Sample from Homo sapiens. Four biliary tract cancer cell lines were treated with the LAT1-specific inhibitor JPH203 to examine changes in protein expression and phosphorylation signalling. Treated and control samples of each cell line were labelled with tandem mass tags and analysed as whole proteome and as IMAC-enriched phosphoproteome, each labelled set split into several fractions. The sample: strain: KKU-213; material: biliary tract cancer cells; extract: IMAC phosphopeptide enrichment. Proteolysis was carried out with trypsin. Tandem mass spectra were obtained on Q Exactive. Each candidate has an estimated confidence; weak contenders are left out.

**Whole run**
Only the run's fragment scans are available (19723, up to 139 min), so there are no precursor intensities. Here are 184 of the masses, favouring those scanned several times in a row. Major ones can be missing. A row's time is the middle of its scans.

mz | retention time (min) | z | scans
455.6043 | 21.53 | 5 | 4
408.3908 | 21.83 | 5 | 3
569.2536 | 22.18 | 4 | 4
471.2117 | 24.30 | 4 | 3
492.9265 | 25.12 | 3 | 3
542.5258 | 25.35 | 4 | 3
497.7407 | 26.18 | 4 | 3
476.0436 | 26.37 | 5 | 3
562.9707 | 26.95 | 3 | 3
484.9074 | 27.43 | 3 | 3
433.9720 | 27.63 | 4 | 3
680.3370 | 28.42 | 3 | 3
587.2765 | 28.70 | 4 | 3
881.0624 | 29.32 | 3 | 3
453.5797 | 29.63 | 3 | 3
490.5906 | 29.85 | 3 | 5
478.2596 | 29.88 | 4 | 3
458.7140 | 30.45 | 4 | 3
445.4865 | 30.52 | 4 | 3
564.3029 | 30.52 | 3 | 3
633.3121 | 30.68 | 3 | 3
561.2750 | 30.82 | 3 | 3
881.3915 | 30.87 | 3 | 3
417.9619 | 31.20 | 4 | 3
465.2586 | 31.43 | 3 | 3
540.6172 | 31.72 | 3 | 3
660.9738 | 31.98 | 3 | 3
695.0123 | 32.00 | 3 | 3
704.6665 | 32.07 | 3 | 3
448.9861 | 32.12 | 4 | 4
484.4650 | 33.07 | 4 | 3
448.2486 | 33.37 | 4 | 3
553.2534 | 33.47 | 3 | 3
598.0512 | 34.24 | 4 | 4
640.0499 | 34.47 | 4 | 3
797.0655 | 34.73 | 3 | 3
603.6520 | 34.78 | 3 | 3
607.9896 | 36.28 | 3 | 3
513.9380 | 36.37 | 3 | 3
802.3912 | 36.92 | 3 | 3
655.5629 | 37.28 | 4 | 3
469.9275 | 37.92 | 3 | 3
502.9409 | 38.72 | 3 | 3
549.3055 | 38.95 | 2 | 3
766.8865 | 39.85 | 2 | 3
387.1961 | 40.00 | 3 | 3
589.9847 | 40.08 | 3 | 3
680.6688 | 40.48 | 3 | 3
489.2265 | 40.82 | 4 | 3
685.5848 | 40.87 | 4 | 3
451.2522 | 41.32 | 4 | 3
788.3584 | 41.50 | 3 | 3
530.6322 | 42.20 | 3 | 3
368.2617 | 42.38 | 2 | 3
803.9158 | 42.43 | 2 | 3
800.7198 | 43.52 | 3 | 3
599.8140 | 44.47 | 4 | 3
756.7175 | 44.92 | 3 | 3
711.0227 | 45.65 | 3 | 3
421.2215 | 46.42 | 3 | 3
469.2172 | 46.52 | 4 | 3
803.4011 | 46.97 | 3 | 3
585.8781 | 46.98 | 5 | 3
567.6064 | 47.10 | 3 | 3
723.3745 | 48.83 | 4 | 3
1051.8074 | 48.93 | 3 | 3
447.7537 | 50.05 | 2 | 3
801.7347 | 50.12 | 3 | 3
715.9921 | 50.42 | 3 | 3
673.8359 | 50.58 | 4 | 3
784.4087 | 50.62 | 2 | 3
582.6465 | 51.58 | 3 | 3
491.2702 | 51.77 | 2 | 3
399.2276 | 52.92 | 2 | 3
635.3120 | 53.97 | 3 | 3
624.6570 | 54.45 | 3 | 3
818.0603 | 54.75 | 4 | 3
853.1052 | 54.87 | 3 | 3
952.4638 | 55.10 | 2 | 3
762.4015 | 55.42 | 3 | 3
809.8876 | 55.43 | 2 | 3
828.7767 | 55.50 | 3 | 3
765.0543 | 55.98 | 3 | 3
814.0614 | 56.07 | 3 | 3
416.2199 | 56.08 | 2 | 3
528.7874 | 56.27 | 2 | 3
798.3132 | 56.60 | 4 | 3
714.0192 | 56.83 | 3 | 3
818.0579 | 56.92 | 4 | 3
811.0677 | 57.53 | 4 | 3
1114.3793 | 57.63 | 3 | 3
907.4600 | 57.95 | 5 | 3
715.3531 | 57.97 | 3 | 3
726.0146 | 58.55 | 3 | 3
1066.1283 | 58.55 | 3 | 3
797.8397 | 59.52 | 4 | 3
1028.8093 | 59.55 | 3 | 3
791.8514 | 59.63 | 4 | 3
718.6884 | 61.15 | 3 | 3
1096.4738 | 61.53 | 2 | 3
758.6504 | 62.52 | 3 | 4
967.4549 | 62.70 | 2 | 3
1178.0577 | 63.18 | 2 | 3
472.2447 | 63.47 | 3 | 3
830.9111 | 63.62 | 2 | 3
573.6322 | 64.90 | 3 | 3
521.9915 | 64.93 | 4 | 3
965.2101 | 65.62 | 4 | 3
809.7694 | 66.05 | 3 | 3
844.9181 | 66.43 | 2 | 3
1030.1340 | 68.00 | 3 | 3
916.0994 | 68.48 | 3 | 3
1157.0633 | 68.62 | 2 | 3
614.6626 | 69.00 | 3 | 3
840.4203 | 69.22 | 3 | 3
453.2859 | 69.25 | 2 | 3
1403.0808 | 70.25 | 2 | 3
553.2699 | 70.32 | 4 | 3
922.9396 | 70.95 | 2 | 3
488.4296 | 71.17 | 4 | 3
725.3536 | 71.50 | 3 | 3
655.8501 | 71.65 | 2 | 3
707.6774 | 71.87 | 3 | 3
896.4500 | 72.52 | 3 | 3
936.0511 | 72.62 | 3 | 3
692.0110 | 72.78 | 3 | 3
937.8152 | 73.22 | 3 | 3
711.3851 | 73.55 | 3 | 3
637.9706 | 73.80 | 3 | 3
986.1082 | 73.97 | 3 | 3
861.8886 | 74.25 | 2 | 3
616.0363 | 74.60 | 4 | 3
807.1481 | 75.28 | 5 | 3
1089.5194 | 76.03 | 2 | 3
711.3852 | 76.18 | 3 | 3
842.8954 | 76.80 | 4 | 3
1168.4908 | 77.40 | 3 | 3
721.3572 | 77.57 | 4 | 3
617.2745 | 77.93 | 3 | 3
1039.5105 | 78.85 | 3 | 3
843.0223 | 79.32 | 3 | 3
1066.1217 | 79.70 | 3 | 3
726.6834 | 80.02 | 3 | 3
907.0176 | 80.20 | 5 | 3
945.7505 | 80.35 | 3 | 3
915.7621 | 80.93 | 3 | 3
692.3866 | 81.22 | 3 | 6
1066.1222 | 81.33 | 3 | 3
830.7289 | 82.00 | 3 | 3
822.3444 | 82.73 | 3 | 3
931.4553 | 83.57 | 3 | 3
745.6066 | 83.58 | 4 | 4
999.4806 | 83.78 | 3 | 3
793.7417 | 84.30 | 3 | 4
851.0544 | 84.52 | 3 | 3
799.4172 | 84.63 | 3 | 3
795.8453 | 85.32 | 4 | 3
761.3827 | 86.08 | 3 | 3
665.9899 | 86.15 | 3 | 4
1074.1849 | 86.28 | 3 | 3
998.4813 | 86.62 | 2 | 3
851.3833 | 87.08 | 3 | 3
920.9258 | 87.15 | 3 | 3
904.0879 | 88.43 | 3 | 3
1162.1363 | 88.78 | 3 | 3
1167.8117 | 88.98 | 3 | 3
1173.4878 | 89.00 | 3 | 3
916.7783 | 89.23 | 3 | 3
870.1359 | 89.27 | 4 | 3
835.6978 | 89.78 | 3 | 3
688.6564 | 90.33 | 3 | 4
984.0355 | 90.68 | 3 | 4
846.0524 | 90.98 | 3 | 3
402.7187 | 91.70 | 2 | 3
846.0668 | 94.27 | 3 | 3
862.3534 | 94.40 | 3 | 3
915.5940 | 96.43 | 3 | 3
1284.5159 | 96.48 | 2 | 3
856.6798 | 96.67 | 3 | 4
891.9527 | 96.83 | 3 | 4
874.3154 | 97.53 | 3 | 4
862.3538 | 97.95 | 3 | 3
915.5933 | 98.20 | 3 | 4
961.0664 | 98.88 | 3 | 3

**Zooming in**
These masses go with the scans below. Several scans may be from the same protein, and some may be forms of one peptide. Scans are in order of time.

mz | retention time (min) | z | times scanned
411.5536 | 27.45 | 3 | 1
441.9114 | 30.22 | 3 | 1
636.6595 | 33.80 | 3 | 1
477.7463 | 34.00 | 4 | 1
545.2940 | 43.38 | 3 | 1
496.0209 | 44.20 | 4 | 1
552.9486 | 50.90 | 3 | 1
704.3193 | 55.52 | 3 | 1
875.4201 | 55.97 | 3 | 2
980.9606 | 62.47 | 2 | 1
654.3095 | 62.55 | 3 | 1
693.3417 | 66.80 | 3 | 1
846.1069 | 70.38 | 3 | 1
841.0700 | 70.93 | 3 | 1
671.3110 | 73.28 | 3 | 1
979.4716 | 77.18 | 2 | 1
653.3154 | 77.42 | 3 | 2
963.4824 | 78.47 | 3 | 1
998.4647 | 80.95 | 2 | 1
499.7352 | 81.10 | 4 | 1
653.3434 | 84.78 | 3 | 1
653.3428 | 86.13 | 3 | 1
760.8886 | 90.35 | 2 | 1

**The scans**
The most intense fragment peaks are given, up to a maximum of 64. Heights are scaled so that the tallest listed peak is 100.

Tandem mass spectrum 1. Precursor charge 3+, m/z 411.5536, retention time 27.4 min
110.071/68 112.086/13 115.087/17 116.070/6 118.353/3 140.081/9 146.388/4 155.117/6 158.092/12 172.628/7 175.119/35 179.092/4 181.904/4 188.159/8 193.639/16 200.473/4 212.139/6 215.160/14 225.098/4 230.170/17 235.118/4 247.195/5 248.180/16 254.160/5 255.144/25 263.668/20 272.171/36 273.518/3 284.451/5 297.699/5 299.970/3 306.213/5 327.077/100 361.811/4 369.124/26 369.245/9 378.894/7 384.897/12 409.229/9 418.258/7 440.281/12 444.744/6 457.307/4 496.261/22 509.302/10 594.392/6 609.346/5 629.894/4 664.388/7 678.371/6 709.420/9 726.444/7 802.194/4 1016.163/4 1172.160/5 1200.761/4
Interpretation: (tmt)-RAS(ph)LSHPR (prob. 99%)
Marked peaks: immonium H (110.071) | immonium R-NH3 (112.086) | y1-NH3 (158.092) | y1 (175.119) | b1^2 (193.639) | internal SH (225.098) | intact tag (230.170) | internal HP (235.118) | y2-H2O (254.160) | y2-NH3 (255.144) | b3-H3PO4^2 (263.668) | y2 (272.171) | p-H3PO4^3 (378.894) | y3 (409.229) | b2-NH3 (440.281) | b2 (457.307) | y4 (496.261) | y5 (609.346) | y6-H3PO4 (678.371) | b5-H3PO4 (726.444)

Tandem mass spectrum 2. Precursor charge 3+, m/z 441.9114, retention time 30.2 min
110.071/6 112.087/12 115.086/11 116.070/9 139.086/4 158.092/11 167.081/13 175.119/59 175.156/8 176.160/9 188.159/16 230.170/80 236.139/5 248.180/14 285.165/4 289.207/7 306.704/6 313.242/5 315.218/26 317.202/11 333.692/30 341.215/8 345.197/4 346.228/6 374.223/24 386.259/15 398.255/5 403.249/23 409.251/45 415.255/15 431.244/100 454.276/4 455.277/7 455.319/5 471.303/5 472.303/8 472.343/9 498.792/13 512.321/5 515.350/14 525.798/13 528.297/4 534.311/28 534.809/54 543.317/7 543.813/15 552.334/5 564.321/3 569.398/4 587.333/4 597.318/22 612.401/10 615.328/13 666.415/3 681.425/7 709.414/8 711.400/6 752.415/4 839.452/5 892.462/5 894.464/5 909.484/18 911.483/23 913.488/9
Interpretation: (tmt)-SGGPS(ph)PK(tmt)R (prob. 99%)
Marked peaks: immonium R-NH3 (112.087) | y1-NH3 (158.092) | y1 (175.119) | intact tag (230.170) | a1 (289.207) | y3-NH3^2 (306.704) | y3^2 (315.218) | b1 (317.202) | a2 (346.228) | b2 (374.223) | y5-H3PO4^2 (398.255) | a3 (403.249) | p-H3PO4^3 (409.251) | b3 (431.244) | y7-H3PO4^2 (455.277) | internal PK(tmt) (455.319) | y2-NH3 (515.350) | b4 (528.297) | b5-H3PO4 (597.318) | y3-NH3 (612.401)

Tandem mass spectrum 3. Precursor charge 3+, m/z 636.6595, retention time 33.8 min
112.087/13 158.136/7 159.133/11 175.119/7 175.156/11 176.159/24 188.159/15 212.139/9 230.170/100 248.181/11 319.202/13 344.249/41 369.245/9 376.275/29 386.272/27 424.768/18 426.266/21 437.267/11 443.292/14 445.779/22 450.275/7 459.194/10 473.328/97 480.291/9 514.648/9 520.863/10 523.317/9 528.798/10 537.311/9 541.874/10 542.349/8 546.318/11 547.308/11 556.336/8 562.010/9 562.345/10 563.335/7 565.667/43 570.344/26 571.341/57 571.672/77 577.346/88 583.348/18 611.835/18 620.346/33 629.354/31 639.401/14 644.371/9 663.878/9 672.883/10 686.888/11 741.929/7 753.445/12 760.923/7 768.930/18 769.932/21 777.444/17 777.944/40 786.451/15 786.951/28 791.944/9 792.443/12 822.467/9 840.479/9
Interpretation: (tmt)-RGPPPRS(ph)GGPS(ph)PK(tmt) (prob. 99%)
Marked peaks: immonium R-NH3 (112.087) | intact tag (230.170) | b4^2 (319.202) | y1 (376.275) | b1 (386.272) | b2-NH3 (426.266) | b6-NH3^2 (437.267) | b2 (443.292) | b6^2 (445.779) | y2 (473.328) | b7-H3PO4^2 (480.291) | b3-NH3 (523.317) | b9-H3PO4^2 (537.311) | y3-H3PO4 (542.349) | y4-H3PO4 (639.401) | y6-H3PO4 (753.445)

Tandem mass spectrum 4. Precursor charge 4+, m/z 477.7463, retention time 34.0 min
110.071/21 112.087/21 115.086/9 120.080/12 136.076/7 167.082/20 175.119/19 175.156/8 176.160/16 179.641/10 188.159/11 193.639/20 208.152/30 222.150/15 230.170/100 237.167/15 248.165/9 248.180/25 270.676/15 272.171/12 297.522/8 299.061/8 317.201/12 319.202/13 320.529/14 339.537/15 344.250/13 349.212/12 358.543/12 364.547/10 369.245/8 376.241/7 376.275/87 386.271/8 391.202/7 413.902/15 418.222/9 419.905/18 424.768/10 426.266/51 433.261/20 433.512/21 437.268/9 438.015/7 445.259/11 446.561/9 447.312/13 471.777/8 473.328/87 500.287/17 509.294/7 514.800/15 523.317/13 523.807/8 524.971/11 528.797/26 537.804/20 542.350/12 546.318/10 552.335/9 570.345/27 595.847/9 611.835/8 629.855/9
Same neutral mass as scan 3, in a different charge state and at about the same time. Recurring here: scan 3's b1, b4^2, y1 and y2.
Interpretation: (tmt)-RGPPPRS(ph)GGPS(ph)PK(tmt) (prob. 99%)
Marked peaks: immonium R-NH3 (112.087) | b1^2 (193.639) | b2^2 (222.150) | intact tag (230.170) | y2^2 (237.167) | b3^2 (270.676) | b6^3 (297.522) | b4^2 (319.202) | y1 (376.275) | b1 (386.271) | b9^3 (391.202) | b2-NH3 (426.266) | b6-NH3^2 (437.268) | y2 (473.328) | b3-NH3 (523.317) | y3-H3PO4 (542.350)

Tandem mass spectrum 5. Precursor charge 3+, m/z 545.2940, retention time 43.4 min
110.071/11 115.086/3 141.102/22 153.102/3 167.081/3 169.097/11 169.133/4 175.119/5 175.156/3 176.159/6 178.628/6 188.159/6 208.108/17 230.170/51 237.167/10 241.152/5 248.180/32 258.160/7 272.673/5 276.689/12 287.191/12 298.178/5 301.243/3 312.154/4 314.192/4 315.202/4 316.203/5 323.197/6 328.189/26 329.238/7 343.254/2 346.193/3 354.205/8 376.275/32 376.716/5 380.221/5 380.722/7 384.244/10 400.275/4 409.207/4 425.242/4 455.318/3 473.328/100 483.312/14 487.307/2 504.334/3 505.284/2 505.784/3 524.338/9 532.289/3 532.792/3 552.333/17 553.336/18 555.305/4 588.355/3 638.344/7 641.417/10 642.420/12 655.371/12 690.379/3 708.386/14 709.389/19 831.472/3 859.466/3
Interpretation: (tmt)-ERGT(ph)PPVDPK(tmt) (prob. 99%)
Marked peaks: intact tag (230.170) | y2^2 (237.167) | b2^2 (258.160) | internal PVD (312.154) | b4-H3PO4^2 (328.189) | y1 (376.275) | b5-H3PO4^2 (376.716) | internal PPVD (409.207) | b6-H3PO4^2 (425.242) | y2-H2O (455.318) | y2 (473.328) | b8-H3PO4^2 (532.289) | b8-H3PO4^2 13C (532.792) | b3-NH3 (555.305) | y3 (588.355) | b4-H3PO4 (655.371)

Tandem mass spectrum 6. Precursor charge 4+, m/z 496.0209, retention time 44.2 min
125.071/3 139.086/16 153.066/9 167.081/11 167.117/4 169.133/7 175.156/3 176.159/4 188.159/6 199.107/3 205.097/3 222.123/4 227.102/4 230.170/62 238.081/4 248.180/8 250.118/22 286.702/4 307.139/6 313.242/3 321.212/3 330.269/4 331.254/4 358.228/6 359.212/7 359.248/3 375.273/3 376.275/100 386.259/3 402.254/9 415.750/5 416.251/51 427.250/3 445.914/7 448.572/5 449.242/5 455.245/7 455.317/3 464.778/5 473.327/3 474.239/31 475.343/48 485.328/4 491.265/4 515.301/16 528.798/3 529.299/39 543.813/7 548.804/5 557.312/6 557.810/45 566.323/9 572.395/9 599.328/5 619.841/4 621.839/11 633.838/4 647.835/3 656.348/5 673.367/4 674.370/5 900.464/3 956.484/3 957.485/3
Interpretation: (tmt)-EDK(tmt)PEGQS(ph)PVK(tmt) (prob. 99%)
Marked peaks: internal PE-CO (199.107) | internal PE (227.102) | intact tag (230.170) | y3^2 (286.702) | y4-H3PO4^2 (321.212) | b1 (359.212) | y1-NH3 (359.248) | y1 (376.275) | b3^2 (416.251) | internal K(tmt)P (455.317) | b4^2 (464.778) | b2 (474.239) | y2 (475.343) | b5^2 (529.299) | b6-H2O^2 (548.804) | b6^2 (557.810) | y3 (572.395) | b7^2 (621.839) | b8-H3PO4^2 (656.348)

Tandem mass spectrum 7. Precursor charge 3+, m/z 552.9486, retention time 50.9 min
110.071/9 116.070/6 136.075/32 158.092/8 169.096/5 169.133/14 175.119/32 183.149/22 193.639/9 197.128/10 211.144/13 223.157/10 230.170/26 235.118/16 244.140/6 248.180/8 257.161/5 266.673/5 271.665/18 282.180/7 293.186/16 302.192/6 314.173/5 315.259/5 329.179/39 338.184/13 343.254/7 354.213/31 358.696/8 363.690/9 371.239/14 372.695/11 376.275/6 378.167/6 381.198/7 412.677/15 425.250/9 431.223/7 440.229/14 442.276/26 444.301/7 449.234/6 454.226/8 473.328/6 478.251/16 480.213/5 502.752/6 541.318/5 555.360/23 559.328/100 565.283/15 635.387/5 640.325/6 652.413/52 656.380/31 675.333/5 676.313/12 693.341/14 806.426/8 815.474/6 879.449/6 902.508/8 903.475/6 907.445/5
Interpretation: (tmt)-RSS(ph)DSYPLAPVR (prob. 75%); (tmt)-RS(ph)SDSYPLAPVR (prob. 25%)
Marked peaks for the first candidate: immonium Y (136.075) | y1-NH3 (158.092) | internal AP (169.096) | internal PV-CO (169.133) | y1 (175.119) | internal PL-CO (183.149) | b1^2 (193.639) | internal PV (197.128) | internal PL (211.144) | intact tag (230.170) | y2-NH3 (257.161) | b3-H3PO4^2 (271.665) | internal PLA (282.180) | b4-H3PO4^2 (329.179) | y3-NH3 (354.213) | y3 (371.239) | b5-H3PO4^2 (372.695) | b4^2 (378.167) | b5-H2O^2 (412.677) | y4-NH3 (425.250) | y4 (442.276) | b6-H3PO4^2 (454.226) | b7-H3PO4^2 (502.752) | y5 (555.360) | y6-NH3 (635.387) | y6 (652.413) | y7 (815.474) | y8 (902.508) | b6-H3PO4 (907.445)

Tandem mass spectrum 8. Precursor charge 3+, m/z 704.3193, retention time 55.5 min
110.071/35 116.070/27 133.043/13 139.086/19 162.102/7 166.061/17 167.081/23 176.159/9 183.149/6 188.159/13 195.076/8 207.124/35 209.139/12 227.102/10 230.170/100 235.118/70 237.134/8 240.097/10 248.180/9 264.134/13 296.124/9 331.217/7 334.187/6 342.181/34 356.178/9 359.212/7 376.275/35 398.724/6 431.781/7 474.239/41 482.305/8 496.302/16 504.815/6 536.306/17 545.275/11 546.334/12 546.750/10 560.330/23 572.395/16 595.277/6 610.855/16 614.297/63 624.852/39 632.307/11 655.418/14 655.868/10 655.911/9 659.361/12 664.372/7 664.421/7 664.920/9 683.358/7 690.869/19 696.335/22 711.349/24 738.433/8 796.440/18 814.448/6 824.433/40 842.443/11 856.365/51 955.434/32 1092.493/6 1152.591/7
Interpretation: (tmt)-EDAS(ph)PLPHVC(cam)C(cam)C(cam)K(tmt) (prob. 99%)
Marked peaks: immonium H (110.071) | immonium C(cam) (133.043) | intact tag (230.170) | a1 (331.217) | internal PHV (334.187) | b1 (359.212) | y1 (376.275) | b2 (474.239) | y2 (536.306) | b3 (545.275) | y6^2 (546.750) | y7^2 (595.277) | b4-H3PO4 (614.297) | y3 (696.335) | b5-H3PO4 (711.349) | b6-H3PO4 (824.433) | y4 (856.365) | y5 (955.434) | y6 (1092.493)

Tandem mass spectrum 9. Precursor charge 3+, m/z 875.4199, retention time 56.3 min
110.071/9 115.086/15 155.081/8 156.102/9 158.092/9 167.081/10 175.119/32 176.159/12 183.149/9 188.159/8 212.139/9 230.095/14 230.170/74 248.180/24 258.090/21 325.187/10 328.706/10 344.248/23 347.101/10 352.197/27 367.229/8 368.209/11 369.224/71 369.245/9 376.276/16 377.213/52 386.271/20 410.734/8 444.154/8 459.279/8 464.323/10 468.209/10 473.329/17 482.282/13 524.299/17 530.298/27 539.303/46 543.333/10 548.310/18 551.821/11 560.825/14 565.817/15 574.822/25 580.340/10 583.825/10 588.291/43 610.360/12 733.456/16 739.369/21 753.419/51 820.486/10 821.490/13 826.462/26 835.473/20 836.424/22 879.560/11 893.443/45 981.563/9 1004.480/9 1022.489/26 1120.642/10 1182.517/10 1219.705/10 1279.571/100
Interpretation: (tmt)-RPGGSS(ph)PLNAVPC(cam)EGPPGSEPPR (prob. 90%); (tmt)-RPGGS(ph)SPLNAVPC(cam)EGPPGSEPPR (prob. 10%)
Marked peaks for the first candidate: internal PG (155.081) | y1-NH3 (158.092) | y1 (175.119) | internal PC(cam)-CO (230.095) | intact tag (230.170) | internal PC(cam) (258.090) | internal PLN (325.187) | internal C(cam)EG (347.101) | y3-NH3 (352.197) | y3 (369.224) | b6-H3PO4^2 (377.213) | b1 (386.271) | internal PC(cam)EG (444.154) | internal PPGSE (468.209) | b8-H3PO4^2 (482.282) | b9-H3PO4^2 (539.303) | b10-H3PO4^2 (574.822) | b4-NH3 (580.340) | b9^2 (588.291) | y7 (739.369) | b6-H3PO4 (753.419) | y8 (836.424) | y9 (893.443) | y10-H2O (1004.480) | y10 (1022.489) | y11 (1182.517) | y12 (1279.571)

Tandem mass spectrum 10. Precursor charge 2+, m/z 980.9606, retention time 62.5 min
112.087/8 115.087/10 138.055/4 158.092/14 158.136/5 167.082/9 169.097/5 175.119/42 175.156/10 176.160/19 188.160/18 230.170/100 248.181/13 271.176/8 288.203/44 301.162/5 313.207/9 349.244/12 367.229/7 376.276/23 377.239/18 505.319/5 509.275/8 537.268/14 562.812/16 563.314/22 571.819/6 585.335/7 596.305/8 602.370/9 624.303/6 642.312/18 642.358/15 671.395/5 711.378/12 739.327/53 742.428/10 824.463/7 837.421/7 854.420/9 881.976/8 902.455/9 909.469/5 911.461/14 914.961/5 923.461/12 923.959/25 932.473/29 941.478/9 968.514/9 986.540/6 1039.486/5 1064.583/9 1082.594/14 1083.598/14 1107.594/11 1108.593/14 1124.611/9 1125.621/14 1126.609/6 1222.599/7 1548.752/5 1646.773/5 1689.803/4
Interpretation: (tmt)-FC(cam)SN(deam)S(ph)GRLSGPAELR (prob. 85%)
Marked peaks: immonium R-NH3 (112.087) | y1-NH3 (158.092) | y1 (175.119) | intact tag (230.170) | y2-NH3 (271.176) | y2 (288.203) | a1 (349.244) | b1 (377.239) | a2 (509.275) | b2 (537.268) | y11-H3PO4^2 (562.812) | y11-H3PO4^2 13C (563.314) | y5 (585.335) | a3 (596.305) | b3 (624.303) | y6 (642.358) | y7-H2O (711.378) | b4 (739.327) | y8-H2O (824.463) | y11-H3PO4 (1124.611) | y11 (1222.599)

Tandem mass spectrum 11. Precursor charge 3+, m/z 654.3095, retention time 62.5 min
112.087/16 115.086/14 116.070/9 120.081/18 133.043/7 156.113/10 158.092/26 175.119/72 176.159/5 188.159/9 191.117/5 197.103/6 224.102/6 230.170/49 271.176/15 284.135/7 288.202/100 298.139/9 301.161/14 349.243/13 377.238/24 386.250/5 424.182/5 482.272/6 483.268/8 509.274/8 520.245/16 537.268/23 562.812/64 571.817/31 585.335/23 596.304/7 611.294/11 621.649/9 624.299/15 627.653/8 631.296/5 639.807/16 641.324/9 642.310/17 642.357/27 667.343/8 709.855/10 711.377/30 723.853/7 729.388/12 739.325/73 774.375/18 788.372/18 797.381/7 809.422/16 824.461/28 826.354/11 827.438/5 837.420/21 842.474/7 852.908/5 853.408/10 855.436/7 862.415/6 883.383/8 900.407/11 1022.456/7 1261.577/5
The same neutral mass as scan 10, at another charge and at about the same time. A modification may sit on another residue here, which would move the fragments between the two sites. Shared peaks include that scan's b1, b2, y1, y2, y5 and y6.
Interpretation: (tmt)-FC(cam)S(ph)N(deam)SGRLSGPAELR (prob. 90%)
Marked peaks: immonium R-NH3 (112.087) | immonium F (120.081) | immonium C(cam) (133.043) | y1-NH3 (158.092) | y1 (175.119) | intact tag (230.170) | y2-NH3 (271.176) | y2 (288.202) | internal PAE (298.139) | internal SGR (301.161) | a1 (349.243) | b1 (377.238) | a2 (509.274) | b2 (537.268) | y11-H2O^2 (562.812) | y11^2 (571.817) | y5 (585.335) | b9-H3PO4^2 (611.294) | p-H3PO4^3 (621.649) | b10-H3PO4^2 (639.807) | y6 (642.357) | y7-H2O (711.377) | b12-H3PO4^2 (723.853) | y7 (729.388) | b13-H3PO4^2 (788.372) | y8-H2O (824.461) | y8 (842.474)

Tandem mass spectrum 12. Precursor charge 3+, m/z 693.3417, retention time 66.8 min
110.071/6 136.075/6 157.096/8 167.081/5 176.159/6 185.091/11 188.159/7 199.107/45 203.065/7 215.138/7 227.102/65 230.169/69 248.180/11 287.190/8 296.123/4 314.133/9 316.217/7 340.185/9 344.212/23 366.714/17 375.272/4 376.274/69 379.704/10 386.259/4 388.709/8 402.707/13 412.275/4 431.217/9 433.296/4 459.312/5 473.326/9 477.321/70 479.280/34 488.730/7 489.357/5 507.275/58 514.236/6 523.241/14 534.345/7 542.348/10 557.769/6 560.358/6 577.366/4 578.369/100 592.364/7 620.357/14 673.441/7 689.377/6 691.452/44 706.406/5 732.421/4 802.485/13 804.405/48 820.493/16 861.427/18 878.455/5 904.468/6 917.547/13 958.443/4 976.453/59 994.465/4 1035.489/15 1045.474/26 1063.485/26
Interpretation: (tmt)-GGYLS(ph)DGDSPELTTK(tmt) (prob. 99%)
Marked peaks: immonium Y (136.075) | internal SP-CO (157.096) | internal SP-H2O (167.081) | internal SP (185.091) | internal PE-CO (199.107) | internal DS (203.065) | internal LT (215.138) | internal PE (227.102) | intact tag (230.169) | b1 (287.190) | internal SPE-H2O (296.123) | internal SPE (314.133) | a2 (316.217) | internal PEL (340.185) | b2 (344.212) | y1 (376.274) | y2-H2O (459.312) | y2 (477.321) | a3 (479.280) | b3 (507.275) | y3-H2O (560.358) | y3 (578.369) | a4 (592.364) | b4 (620.357) | y4-H2O (673.441) | b5-H3PO4 (689.377) | y4 (691.452) | y5-H2O (802.485) | b6-H3PO4 (804.405) | y5 (820.493) | b7-H3PO4 (861.427) | y6 (917.547) | b8-H3PO4 (976.453) | b9-H3PO4 (1063.485)

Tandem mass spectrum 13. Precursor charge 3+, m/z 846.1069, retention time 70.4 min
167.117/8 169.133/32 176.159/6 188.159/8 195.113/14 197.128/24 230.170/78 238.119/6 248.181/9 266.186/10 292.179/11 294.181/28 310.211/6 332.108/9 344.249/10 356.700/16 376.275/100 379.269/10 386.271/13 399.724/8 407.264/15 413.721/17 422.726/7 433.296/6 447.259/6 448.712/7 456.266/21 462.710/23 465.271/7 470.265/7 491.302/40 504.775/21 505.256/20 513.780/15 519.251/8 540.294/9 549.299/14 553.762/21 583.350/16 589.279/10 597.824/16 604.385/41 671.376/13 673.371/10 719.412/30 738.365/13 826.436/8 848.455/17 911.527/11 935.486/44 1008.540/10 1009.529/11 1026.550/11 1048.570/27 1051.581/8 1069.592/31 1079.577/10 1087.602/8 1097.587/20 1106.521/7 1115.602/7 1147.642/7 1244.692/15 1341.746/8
Interpretation: (tmt)-RQS(ph)ENISAPPVLSEDIDK(tmt) (prob. 99%)
Marked peaks: internal PP-CO (167.117) | internal PV-CO (169.133) | internal PP (195.113) | internal PV (197.128) | intact tag (230.170) | b3-H3PO4^2 (292.179) | y3-NH3^2 (294.181) | internal PVL (310.211) | internal SED (332.108) | b4-H3PO4^2 (356.700) | y1 (376.275) | b1 (386.271) | internal PPVL (407.264) | b5-H3PO4^2 (413.721) | b5^2 (462.710) | b6-H3PO4^2 (470.265) | y2 (491.302) | b7-H3PO4^2 (513.780) | b6^2 (519.251) | b8-H3PO4^2 (549.299) | b7-H2O^2 (553.762) | b3-H3PO4 (583.350) | b8-H2O^2 (589.279) | b9-H3PO4^2 (597.824) | y3 (604.385) | y10^2 (671.376) | y4 (719.412) | b5-H3PO4 (826.436) | y5 (848.455) | y6 (935.486) | b7-H3PO4 (1026.550) | y7 (1048.570) | b8-H3PO4 (1097.587) | b7-H2O (1106.521) | y8 (1147.642) | y9 (1244.692) | y10 (1341.746)

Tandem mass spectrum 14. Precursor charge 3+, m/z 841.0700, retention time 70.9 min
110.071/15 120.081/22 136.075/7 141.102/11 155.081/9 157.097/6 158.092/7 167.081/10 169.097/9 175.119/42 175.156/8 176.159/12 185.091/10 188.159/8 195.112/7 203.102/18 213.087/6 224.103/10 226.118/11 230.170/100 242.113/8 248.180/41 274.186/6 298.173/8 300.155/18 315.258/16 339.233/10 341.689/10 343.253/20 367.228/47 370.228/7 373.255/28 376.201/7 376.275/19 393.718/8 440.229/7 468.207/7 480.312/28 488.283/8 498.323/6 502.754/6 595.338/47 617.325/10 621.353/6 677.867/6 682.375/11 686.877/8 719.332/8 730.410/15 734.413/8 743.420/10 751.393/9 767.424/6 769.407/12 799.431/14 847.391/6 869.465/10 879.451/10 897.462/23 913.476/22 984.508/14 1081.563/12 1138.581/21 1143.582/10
Interpretation: (tmt)-HLN(deam)SSQPS(ph)GFGPANSLEDVVR (prob. 90%)
Marked peaks: immonium H (110.071) | immonium F (120.081) | internal PA-CO (141.102) | internal GP (155.081) | y1-NH3 (158.092) | internal PA (169.097) | y1 (175.119) | internal QP (226.118) | intact tag (230.170) | y2 (274.186) | b3^2 (298.173) | a1 (339.233) | b4^2 (341.689) | b1 (367.228) | y3 (373.255) | b5-H2O^2 (376.201) | b6-H2O^2 (440.229) | b2 (480.312) | y4 (488.283) | b3 (595.338) | y5 (617.325) | b4 (682.375) | y6 (730.410) | b5-H2O (751.393) | b5 (769.407) | y7-H2O (799.431) | a6 (869.465) | b6-H2O (879.451) | b6 (897.462) | y8-H2O (913.476) | y9-H2O (984.508) | y10-H2O (1081.563) | y11-H2O (1138.581)

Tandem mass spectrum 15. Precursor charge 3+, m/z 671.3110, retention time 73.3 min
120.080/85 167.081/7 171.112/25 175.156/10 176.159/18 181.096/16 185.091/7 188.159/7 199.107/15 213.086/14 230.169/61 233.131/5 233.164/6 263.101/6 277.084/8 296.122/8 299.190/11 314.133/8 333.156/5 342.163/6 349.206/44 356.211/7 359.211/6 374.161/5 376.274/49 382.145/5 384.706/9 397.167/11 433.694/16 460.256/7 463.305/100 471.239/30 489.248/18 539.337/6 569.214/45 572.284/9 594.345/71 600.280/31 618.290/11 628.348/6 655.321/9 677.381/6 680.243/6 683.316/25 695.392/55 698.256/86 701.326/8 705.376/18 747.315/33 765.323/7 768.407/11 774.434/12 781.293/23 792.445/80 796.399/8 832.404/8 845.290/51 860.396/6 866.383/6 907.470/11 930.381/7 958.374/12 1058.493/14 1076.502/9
Interpretation: (tmt)-S(ph)GDEM(ox)IFDPTMSK(tmt) (prob. 99%)
Marked peaks: immonium F (120.080) | internal PT-CO (171.112) | internal PT-H2O (181.096) | internal DP-CO (185.091) | internal PT (199.107) | internal DP (213.086) | intact tag (230.169) | internal FD (263.101) | internal EM(ox) (277.084) | internal DPT-H2O (296.122) | internal DPT (314.133) | b2-H3PO4 (356.211) | y1 (376.274) | b1 (397.167) | y2 (463.305) | b3-H3PO4 (471.239) | b3 (569.214) | y3 (594.345) | b4-H3PO4 (600.280) | y4-H2O (677.381) | b4-H2O (680.243) | y4 (695.392) | b4 (698.256) | b5-H3PO4 (747.315) | y5-H2O (774.434) | b5-CH4SO (781.293) | y5 (792.445) | b5 (845.290) | b6-H3PO4 (860.396) | y6 (907.470) | a6 (930.381) | b6 (958.374)

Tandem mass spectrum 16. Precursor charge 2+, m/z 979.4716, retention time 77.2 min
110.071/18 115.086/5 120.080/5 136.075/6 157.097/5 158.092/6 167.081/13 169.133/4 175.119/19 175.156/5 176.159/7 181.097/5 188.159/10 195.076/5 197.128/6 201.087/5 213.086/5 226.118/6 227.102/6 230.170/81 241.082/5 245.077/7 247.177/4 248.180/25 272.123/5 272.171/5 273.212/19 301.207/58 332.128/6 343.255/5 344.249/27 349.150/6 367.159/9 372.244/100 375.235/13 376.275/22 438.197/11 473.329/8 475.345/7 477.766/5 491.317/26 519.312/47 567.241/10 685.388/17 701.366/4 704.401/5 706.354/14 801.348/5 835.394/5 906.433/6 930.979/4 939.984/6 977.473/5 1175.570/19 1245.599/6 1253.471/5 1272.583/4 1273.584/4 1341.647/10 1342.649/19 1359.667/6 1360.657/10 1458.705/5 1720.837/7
Interpretation: (tmt)-AAFPS(ph)PTAAEMAEISR (prob. 99%)
Marked peaks: immonium F (120.080) | y1-NH3 (158.092) | y1 (175.119) | internal AE (201.087) | intact tag (230.170) | internal AAE (272.123) | a1 (273.212) | b1 (301.207) | internal AEM (332.128) | a2 (344.249) | b2 (372.244) | y3 (375.235) | a3 (491.317) | b3 (519.312) | b5-H3PO4 (685.388) | y6 (706.354) | y7 (835.394) | y8 (906.433) | y9 (977.473) | y11 (1175.570) | y13-H3PO4 (1341.647)

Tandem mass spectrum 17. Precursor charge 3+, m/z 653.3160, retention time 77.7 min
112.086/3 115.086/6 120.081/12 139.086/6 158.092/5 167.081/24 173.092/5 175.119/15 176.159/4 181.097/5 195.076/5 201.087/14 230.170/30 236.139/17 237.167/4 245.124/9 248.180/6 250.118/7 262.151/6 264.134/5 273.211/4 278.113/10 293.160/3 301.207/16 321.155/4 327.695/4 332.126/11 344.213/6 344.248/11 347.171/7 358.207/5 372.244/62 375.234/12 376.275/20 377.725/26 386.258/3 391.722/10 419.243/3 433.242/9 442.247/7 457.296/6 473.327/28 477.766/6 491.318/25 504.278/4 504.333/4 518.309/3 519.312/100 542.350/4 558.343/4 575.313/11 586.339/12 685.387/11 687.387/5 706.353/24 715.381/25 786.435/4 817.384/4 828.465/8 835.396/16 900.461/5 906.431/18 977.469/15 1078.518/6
The same neutral mass as scan 16, at another charge. Shared peaks include scan 16's b2, b3, y1, y3, y6, y7, y8 and y9.
Interpretation: (tmt)-AAFPS(ph)PTAAEMAEISR (prob. 99%)
Marked peaks: immonium R-NH3 (112.086) | immonium F (120.081) | y1-NH3 (158.092) | internal TA (173.092) | y1 (175.119) | internal AE (201.087) | intact tag (230.170) | y2-NH3 (245.124) | y2 (262.151) | a1 (273.211) | b1 (301.207) | internal AEM (332.126) | a2 (344.248) | y3-NH3 (358.207) | b2 (372.244) | y3 (375.234) | a3 (491.318) | y4 (504.278) | b3 (519.312) | y5 (575.313) | b5-H3PO4 (685.387) | y6 (706.353) | y7-H2O (817.384) | y7 (835.396) | y8 (906.431) | y9 (977.469) | y10 (1078.518)

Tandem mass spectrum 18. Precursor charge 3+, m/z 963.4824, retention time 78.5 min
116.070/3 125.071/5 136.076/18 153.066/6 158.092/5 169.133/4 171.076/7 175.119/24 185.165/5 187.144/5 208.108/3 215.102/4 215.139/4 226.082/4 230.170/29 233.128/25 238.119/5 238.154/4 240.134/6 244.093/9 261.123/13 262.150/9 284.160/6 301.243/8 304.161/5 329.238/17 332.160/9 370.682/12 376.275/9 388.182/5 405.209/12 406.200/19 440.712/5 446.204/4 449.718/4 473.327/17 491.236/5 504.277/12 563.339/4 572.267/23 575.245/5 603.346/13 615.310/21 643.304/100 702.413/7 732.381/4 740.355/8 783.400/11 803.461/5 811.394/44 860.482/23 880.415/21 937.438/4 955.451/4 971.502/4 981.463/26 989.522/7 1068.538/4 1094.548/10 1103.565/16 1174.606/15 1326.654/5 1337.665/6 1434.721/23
Interpretation: (tmt)-VY(ph)APASTLVDQPYANEGTVVVTER (prob. 99%)
Marked peaks: immonium Y (136.076) | y1-NH3 (158.092) | y1 (175.119) | internal TL-CO (187.144) | internal VD (215.102) | internal TL (215.139) | intact tag (230.170) | internal PY-CO (233.128) | internal APA (240.134) | internal DQ (244.093) | internal PY (261.123) | a1 (301.243) | y2 (304.161) | b1 (329.238) | internal PYA (332.160) | y3-NH3 (388.182) | y3 (405.209) | internal PYAN (446.204) | y4 (504.277) | b2 (572.267) | internal PYANE (575.245) | y5 (603.346) | a3 (615.310) | b3 (643.304) | y6 (702.413) | b4 (740.355) | a5 (783.400) | y7 (803.461) | b5 (811.394) | y8 (860.482) | b6-H2O (880.415) | b7-H2O (981.463) | y9 (989.522) | b8-H2O (1094.548) | y10 (1103.565) | y11 (1174.606) | b10 (1326.654) | y12 (1337.665) | y13 (1434.721)

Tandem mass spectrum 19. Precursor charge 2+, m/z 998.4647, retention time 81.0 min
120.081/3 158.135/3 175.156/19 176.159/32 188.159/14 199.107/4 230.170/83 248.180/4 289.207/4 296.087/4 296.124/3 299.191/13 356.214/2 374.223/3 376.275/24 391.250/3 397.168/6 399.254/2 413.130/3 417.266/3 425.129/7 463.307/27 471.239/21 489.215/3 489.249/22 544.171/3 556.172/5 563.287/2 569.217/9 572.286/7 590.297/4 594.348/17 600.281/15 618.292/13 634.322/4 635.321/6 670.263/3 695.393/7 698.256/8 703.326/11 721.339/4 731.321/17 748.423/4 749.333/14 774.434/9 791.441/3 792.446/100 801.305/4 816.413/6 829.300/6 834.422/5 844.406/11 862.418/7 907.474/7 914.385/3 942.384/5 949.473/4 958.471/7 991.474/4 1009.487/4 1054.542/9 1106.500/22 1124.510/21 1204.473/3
Compared with scan 15, the neutral mass is about 16.00 Da lighter. The peaks in common include scan 15's b3, b4, y1, y2, y3, y4, y5 and y6. Moved by the same mass: that scan's b5 to 829.300, b6 to 942.384.
Interpretation: (tmt)-S(ph)GDEMIFDPTMSK(tmt) (prob. 99%)
Marked peaks: immonium F (120.081) | internal PT (199.107) | intact tag (230.170) | b2-H3PO4 (356.214) | y1 (376.275) | b1 (397.168) | y2 (463.307) | b3-H3PO4 (471.239) | b3 (569.217) | y3 (594.348) | b4-H3PO4 (600.281) | a4 (670.263) | y4 (695.393) | b4 (698.256) | b5-H3PO4 (731.321) | y5-H2O (774.434) | y5 (792.446) | a5 (801.305) | b5 (829.300) | b6-H3PO4 (844.406) | y6 (907.474) | a6 (914.385) | b6 (942.384) | p-H3PO4^2 (949.473) | b7-H3PO4 (991.474) | y7 (1054.542) | b8-H3PO4 (1106.500) | b8 (1204.473)

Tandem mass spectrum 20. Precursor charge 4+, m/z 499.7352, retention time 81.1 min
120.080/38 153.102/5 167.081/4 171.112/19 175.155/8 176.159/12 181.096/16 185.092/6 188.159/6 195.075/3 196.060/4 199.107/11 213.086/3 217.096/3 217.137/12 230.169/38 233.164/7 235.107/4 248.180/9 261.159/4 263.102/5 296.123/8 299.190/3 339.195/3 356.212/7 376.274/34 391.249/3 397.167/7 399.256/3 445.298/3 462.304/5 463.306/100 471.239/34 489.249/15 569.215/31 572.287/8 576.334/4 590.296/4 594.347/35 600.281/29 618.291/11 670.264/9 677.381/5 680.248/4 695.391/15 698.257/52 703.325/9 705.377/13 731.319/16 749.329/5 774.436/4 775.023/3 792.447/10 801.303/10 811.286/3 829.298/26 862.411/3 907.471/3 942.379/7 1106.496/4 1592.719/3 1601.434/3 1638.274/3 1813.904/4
The same neutral mass as scan 19, at another charge and at about the same time. The peaks in common include scan 19's b5, b6, y1, y2, y3, y4, y5 and y6.
Interpretation: (tmt)-S(ph)GDEMIFDPTMSK(tmt) (prob. 99%)
Marked peaks: immonium F (120.080) | internal PT-CO (171.112) | internal PT-H2O (181.096) | internal DP-CO (185.092) | internal PT (199.107) | internal DP (213.086) | intact tag (230.169) | internal IF-CO (233.164) | internal FD-CO (235.107) | internal IF (261.159) | internal FD (263.102) | y4-H2O^2 (339.195) | b2-H3PO4 (356.212) | y1 (376.274) | b1 (397.167) | y2-H2O (445.298) | y2 (463.306) | b3-H3PO4 (471.239) | b3 (569.215) | y3-H2O (576.334) | y3 (594.347) | b4-H3PO4 (600.281) | a4 (670.264) | y4-H2O (677.381) | b4-H2O (680.248) | y4 (695.391) | b4 (698.257) | b5-H3PO4 (731.319) | y5-H2O (774.436) | y5 (792.447) | a5 (801.303) | b5-H2O (811.286) | b5 (829.298) | y6 (907.471) | b6 (942.379) | b8-H3PO4 (1106.496)

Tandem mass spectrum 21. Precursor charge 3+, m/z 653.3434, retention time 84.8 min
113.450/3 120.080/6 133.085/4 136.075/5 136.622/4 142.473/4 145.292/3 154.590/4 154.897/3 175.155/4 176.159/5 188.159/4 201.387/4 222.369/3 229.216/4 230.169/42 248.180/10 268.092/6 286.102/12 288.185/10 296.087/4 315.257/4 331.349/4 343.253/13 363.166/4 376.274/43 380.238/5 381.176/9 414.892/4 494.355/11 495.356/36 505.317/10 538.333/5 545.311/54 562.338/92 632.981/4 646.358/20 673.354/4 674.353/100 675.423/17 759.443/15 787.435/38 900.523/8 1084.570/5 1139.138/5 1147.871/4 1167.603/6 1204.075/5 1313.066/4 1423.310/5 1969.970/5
Interpretation: (tmt)-ISDEILS(ph)DTIGEK(tmt) (prob. 95%); (tmt)-ISDEILSDT(ph)IGEK(tmt) (prob. 5%)
Marked peaks for the first candidate: intact tag (230.169) | a1 (315.257) | b1 (343.253) | y1 (376.274) | y2 (505.317) | b3 (545.311) | y3 (562.338) | a4 (646.358) | b4 (674.353) | y4 (675.423) | y5-NH3 (759.443) | b5 (787.435) | b6 (900.523) | b8-H3PO4 (1084.570)

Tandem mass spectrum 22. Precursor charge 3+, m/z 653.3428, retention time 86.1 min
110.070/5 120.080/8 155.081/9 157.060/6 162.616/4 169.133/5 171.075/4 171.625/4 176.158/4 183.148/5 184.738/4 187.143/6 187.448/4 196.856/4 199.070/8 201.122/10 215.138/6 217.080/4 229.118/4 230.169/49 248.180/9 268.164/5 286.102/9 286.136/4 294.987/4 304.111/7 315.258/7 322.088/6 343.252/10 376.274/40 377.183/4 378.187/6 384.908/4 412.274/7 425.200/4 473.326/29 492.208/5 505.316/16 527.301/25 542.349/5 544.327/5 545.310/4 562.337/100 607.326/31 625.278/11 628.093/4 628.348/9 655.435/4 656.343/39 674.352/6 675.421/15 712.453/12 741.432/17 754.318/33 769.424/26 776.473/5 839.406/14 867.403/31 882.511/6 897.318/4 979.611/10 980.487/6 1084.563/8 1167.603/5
Same precursor as scan 21. A modification may sit on another residue here, which would move the fragments between the two sites. Recurring here: scan 21's b1, y1, y2, y3 and y4.
Interpretation: (tmt)-IS(ph)DEILSDTIGEK(tmt) (prob. 99%)
Marked peaks: internal TI-CO (187.143) | internal DT-H2O (199.070) | internal LS (201.122) | internal TI (215.138) | internal DT (217.080) | intact tag (230.169) | internal SDT-H2O (286.102) | internal SDT (304.111) | a1 (315.258) | b1 (343.252) | y1 (376.274) | b2-H3PO4 (412.274) | y2 (505.316) | b3-H3PO4 (527.301) | y3-H2O (544.327) | y3-NH3 (545.310) | y3 (562.337) | b3 (625.278) | b4-H3PO4 (656.343) | y4 (675.421) | b4 (754.318) | b5-H3PO4 (769.424) | y5 (776.473) | a5 (839.406) | b5 (867.403) | b6-H3PO4 (882.511) | b6 (980.487) | b8-H3PO4 (1084.563)

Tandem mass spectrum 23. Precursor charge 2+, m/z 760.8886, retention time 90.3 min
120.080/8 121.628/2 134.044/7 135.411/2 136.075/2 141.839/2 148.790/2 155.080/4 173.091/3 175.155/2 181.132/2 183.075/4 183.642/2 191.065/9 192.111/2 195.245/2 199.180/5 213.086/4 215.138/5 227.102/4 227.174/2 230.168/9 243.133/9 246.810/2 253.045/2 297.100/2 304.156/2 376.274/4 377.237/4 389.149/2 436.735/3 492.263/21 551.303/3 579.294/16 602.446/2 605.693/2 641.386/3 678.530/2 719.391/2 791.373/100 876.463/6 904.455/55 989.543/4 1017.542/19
Interpretation: (tmt)-FDSPDLLLEAGD (prob. 99%)
Marked peaks: immonium F (120.080) | y1 (134.044) | y2 (191.065) | internal LL-CO (199.180) | internal PD (213.086) | internal LE-CO (215.138) | internal LL (227.174) | intact tag (230.168) | internal LE (243.133) | b1 (377.237) | b2 (492.263) | a3 (551.303) | b3 (579.294) | b5 (791.373) | a6 (876.463) | b6 (904.455) | a7 (989.543) | b7 (1017.542)

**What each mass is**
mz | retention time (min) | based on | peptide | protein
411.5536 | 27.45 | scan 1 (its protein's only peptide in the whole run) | (tmt)-RAS(ph)LSHPR | GRN (rests on one peptide)
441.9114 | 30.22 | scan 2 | (tmt)-SGGPS(ph)PK(tmt)R | RBMXL1
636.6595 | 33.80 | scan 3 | (tmt)-RGPPPRS(ph)GGPS(ph)PK(tmt) | RBMXL1
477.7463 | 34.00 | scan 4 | (tmt)-RGPPPRS(ph)GGPS(ph)PK(tmt) | RBMXL1
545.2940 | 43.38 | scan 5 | (tmt)-ERGT(ph)PPVDPK(tmt) | PRRC2A
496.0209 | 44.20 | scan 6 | (tmt)-EDK(tmt)PEGQS(ph)PVK(tmt) | UBE2O
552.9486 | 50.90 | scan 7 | (tmt)-RSS(ph)DSYPLAPVR (site uncertain) | ARHGAP29
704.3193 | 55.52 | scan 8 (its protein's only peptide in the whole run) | (tmt)-EDAS(ph)PLPHVC(cam)C(cam)C(cam)K(tmt) | TSEN2 (rests on one peptide)
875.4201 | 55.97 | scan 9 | (tmt)-RPGGSS(ph)PLNAVPC(cam)EGPPGSEPPR (site uncertain) | PRRC2A
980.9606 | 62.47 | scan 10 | (tmt)-FC(cam)SN(deam)S(ph)GRLSGPAELR | MIA2
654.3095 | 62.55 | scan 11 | (tmt)-FC(cam)S(ph)N(deam)SGRLSGPAELR | MIA2
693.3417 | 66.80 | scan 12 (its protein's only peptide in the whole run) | (tmt)-GGYLS(ph)DGDSPELTTK(tmt) | SYDE2 (rests on one peptide)
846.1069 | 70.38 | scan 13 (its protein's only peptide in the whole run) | (tmt)-RQS(ph)ENISAPPVLSEDIDK(tmt) | DMXL2 (rests on one peptide)
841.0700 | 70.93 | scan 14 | (tmt)-HLN(deam)SSQPS(ph)GFGPANSLEDVVR | ARHGAP29
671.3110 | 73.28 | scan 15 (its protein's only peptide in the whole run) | (tmt)-S(ph)GDEM(ox)IFDPTMSK(tmt) | EIF2S2 (rests on one peptide)
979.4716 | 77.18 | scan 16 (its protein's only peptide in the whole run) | (tmt)-AAFPS(ph)PTAAEMAEISR | MFF (rests on one peptide)
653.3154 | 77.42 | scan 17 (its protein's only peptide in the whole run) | (tmt)-AAFPS(ph)PTAAEMAEISR | MFF (rests on one peptide)
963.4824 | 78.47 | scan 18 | (tmt)-VY(ph)APASTLVDQPYANEGTVVVTER | DSG2
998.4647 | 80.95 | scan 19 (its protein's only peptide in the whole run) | (tmt)-S(ph)GDEMIFDPTMSK(tmt) | EIF2S2 (rests on one peptide)
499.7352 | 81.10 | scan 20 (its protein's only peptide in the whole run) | (tmt)-S(ph)GDEMIFDPTMSK(tmt) | EIF2S2 (rests on one peptide)
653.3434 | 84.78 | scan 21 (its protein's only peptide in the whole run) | (tmt)-ISDEILS(ph)DTIGEK(tmt) (site uncertain) | TMEM184C (rests on one peptide)
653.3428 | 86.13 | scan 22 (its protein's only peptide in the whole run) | (tmt)-IS(ph)DEILSDTIGEK(tmt) | TMEM184C (rests on one peptide)
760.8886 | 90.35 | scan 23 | (tmt)-FDSPDLLLEAGD | FBXW5

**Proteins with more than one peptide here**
- Scans 2, 3 and 4: 2 peptides of RNA binding motif protein, X-linked-like-1 (RBMXL1, Q96E39). These scans cover residues 151-164 of its 390 residues.
- Scans 5 and 9: 2 peptides of Protein PRRC2A (PRRC2A, P48634). These scans cover residues 779-788 and 1686-1708 of its 2157 residues.
- Scans 7 and 14: 2 peptides of Rho GTPase-activating protein 29 (ARHGAP29, Q52LW3). These scans cover residues 485-505 and 1142-1153 of its 1261 residues.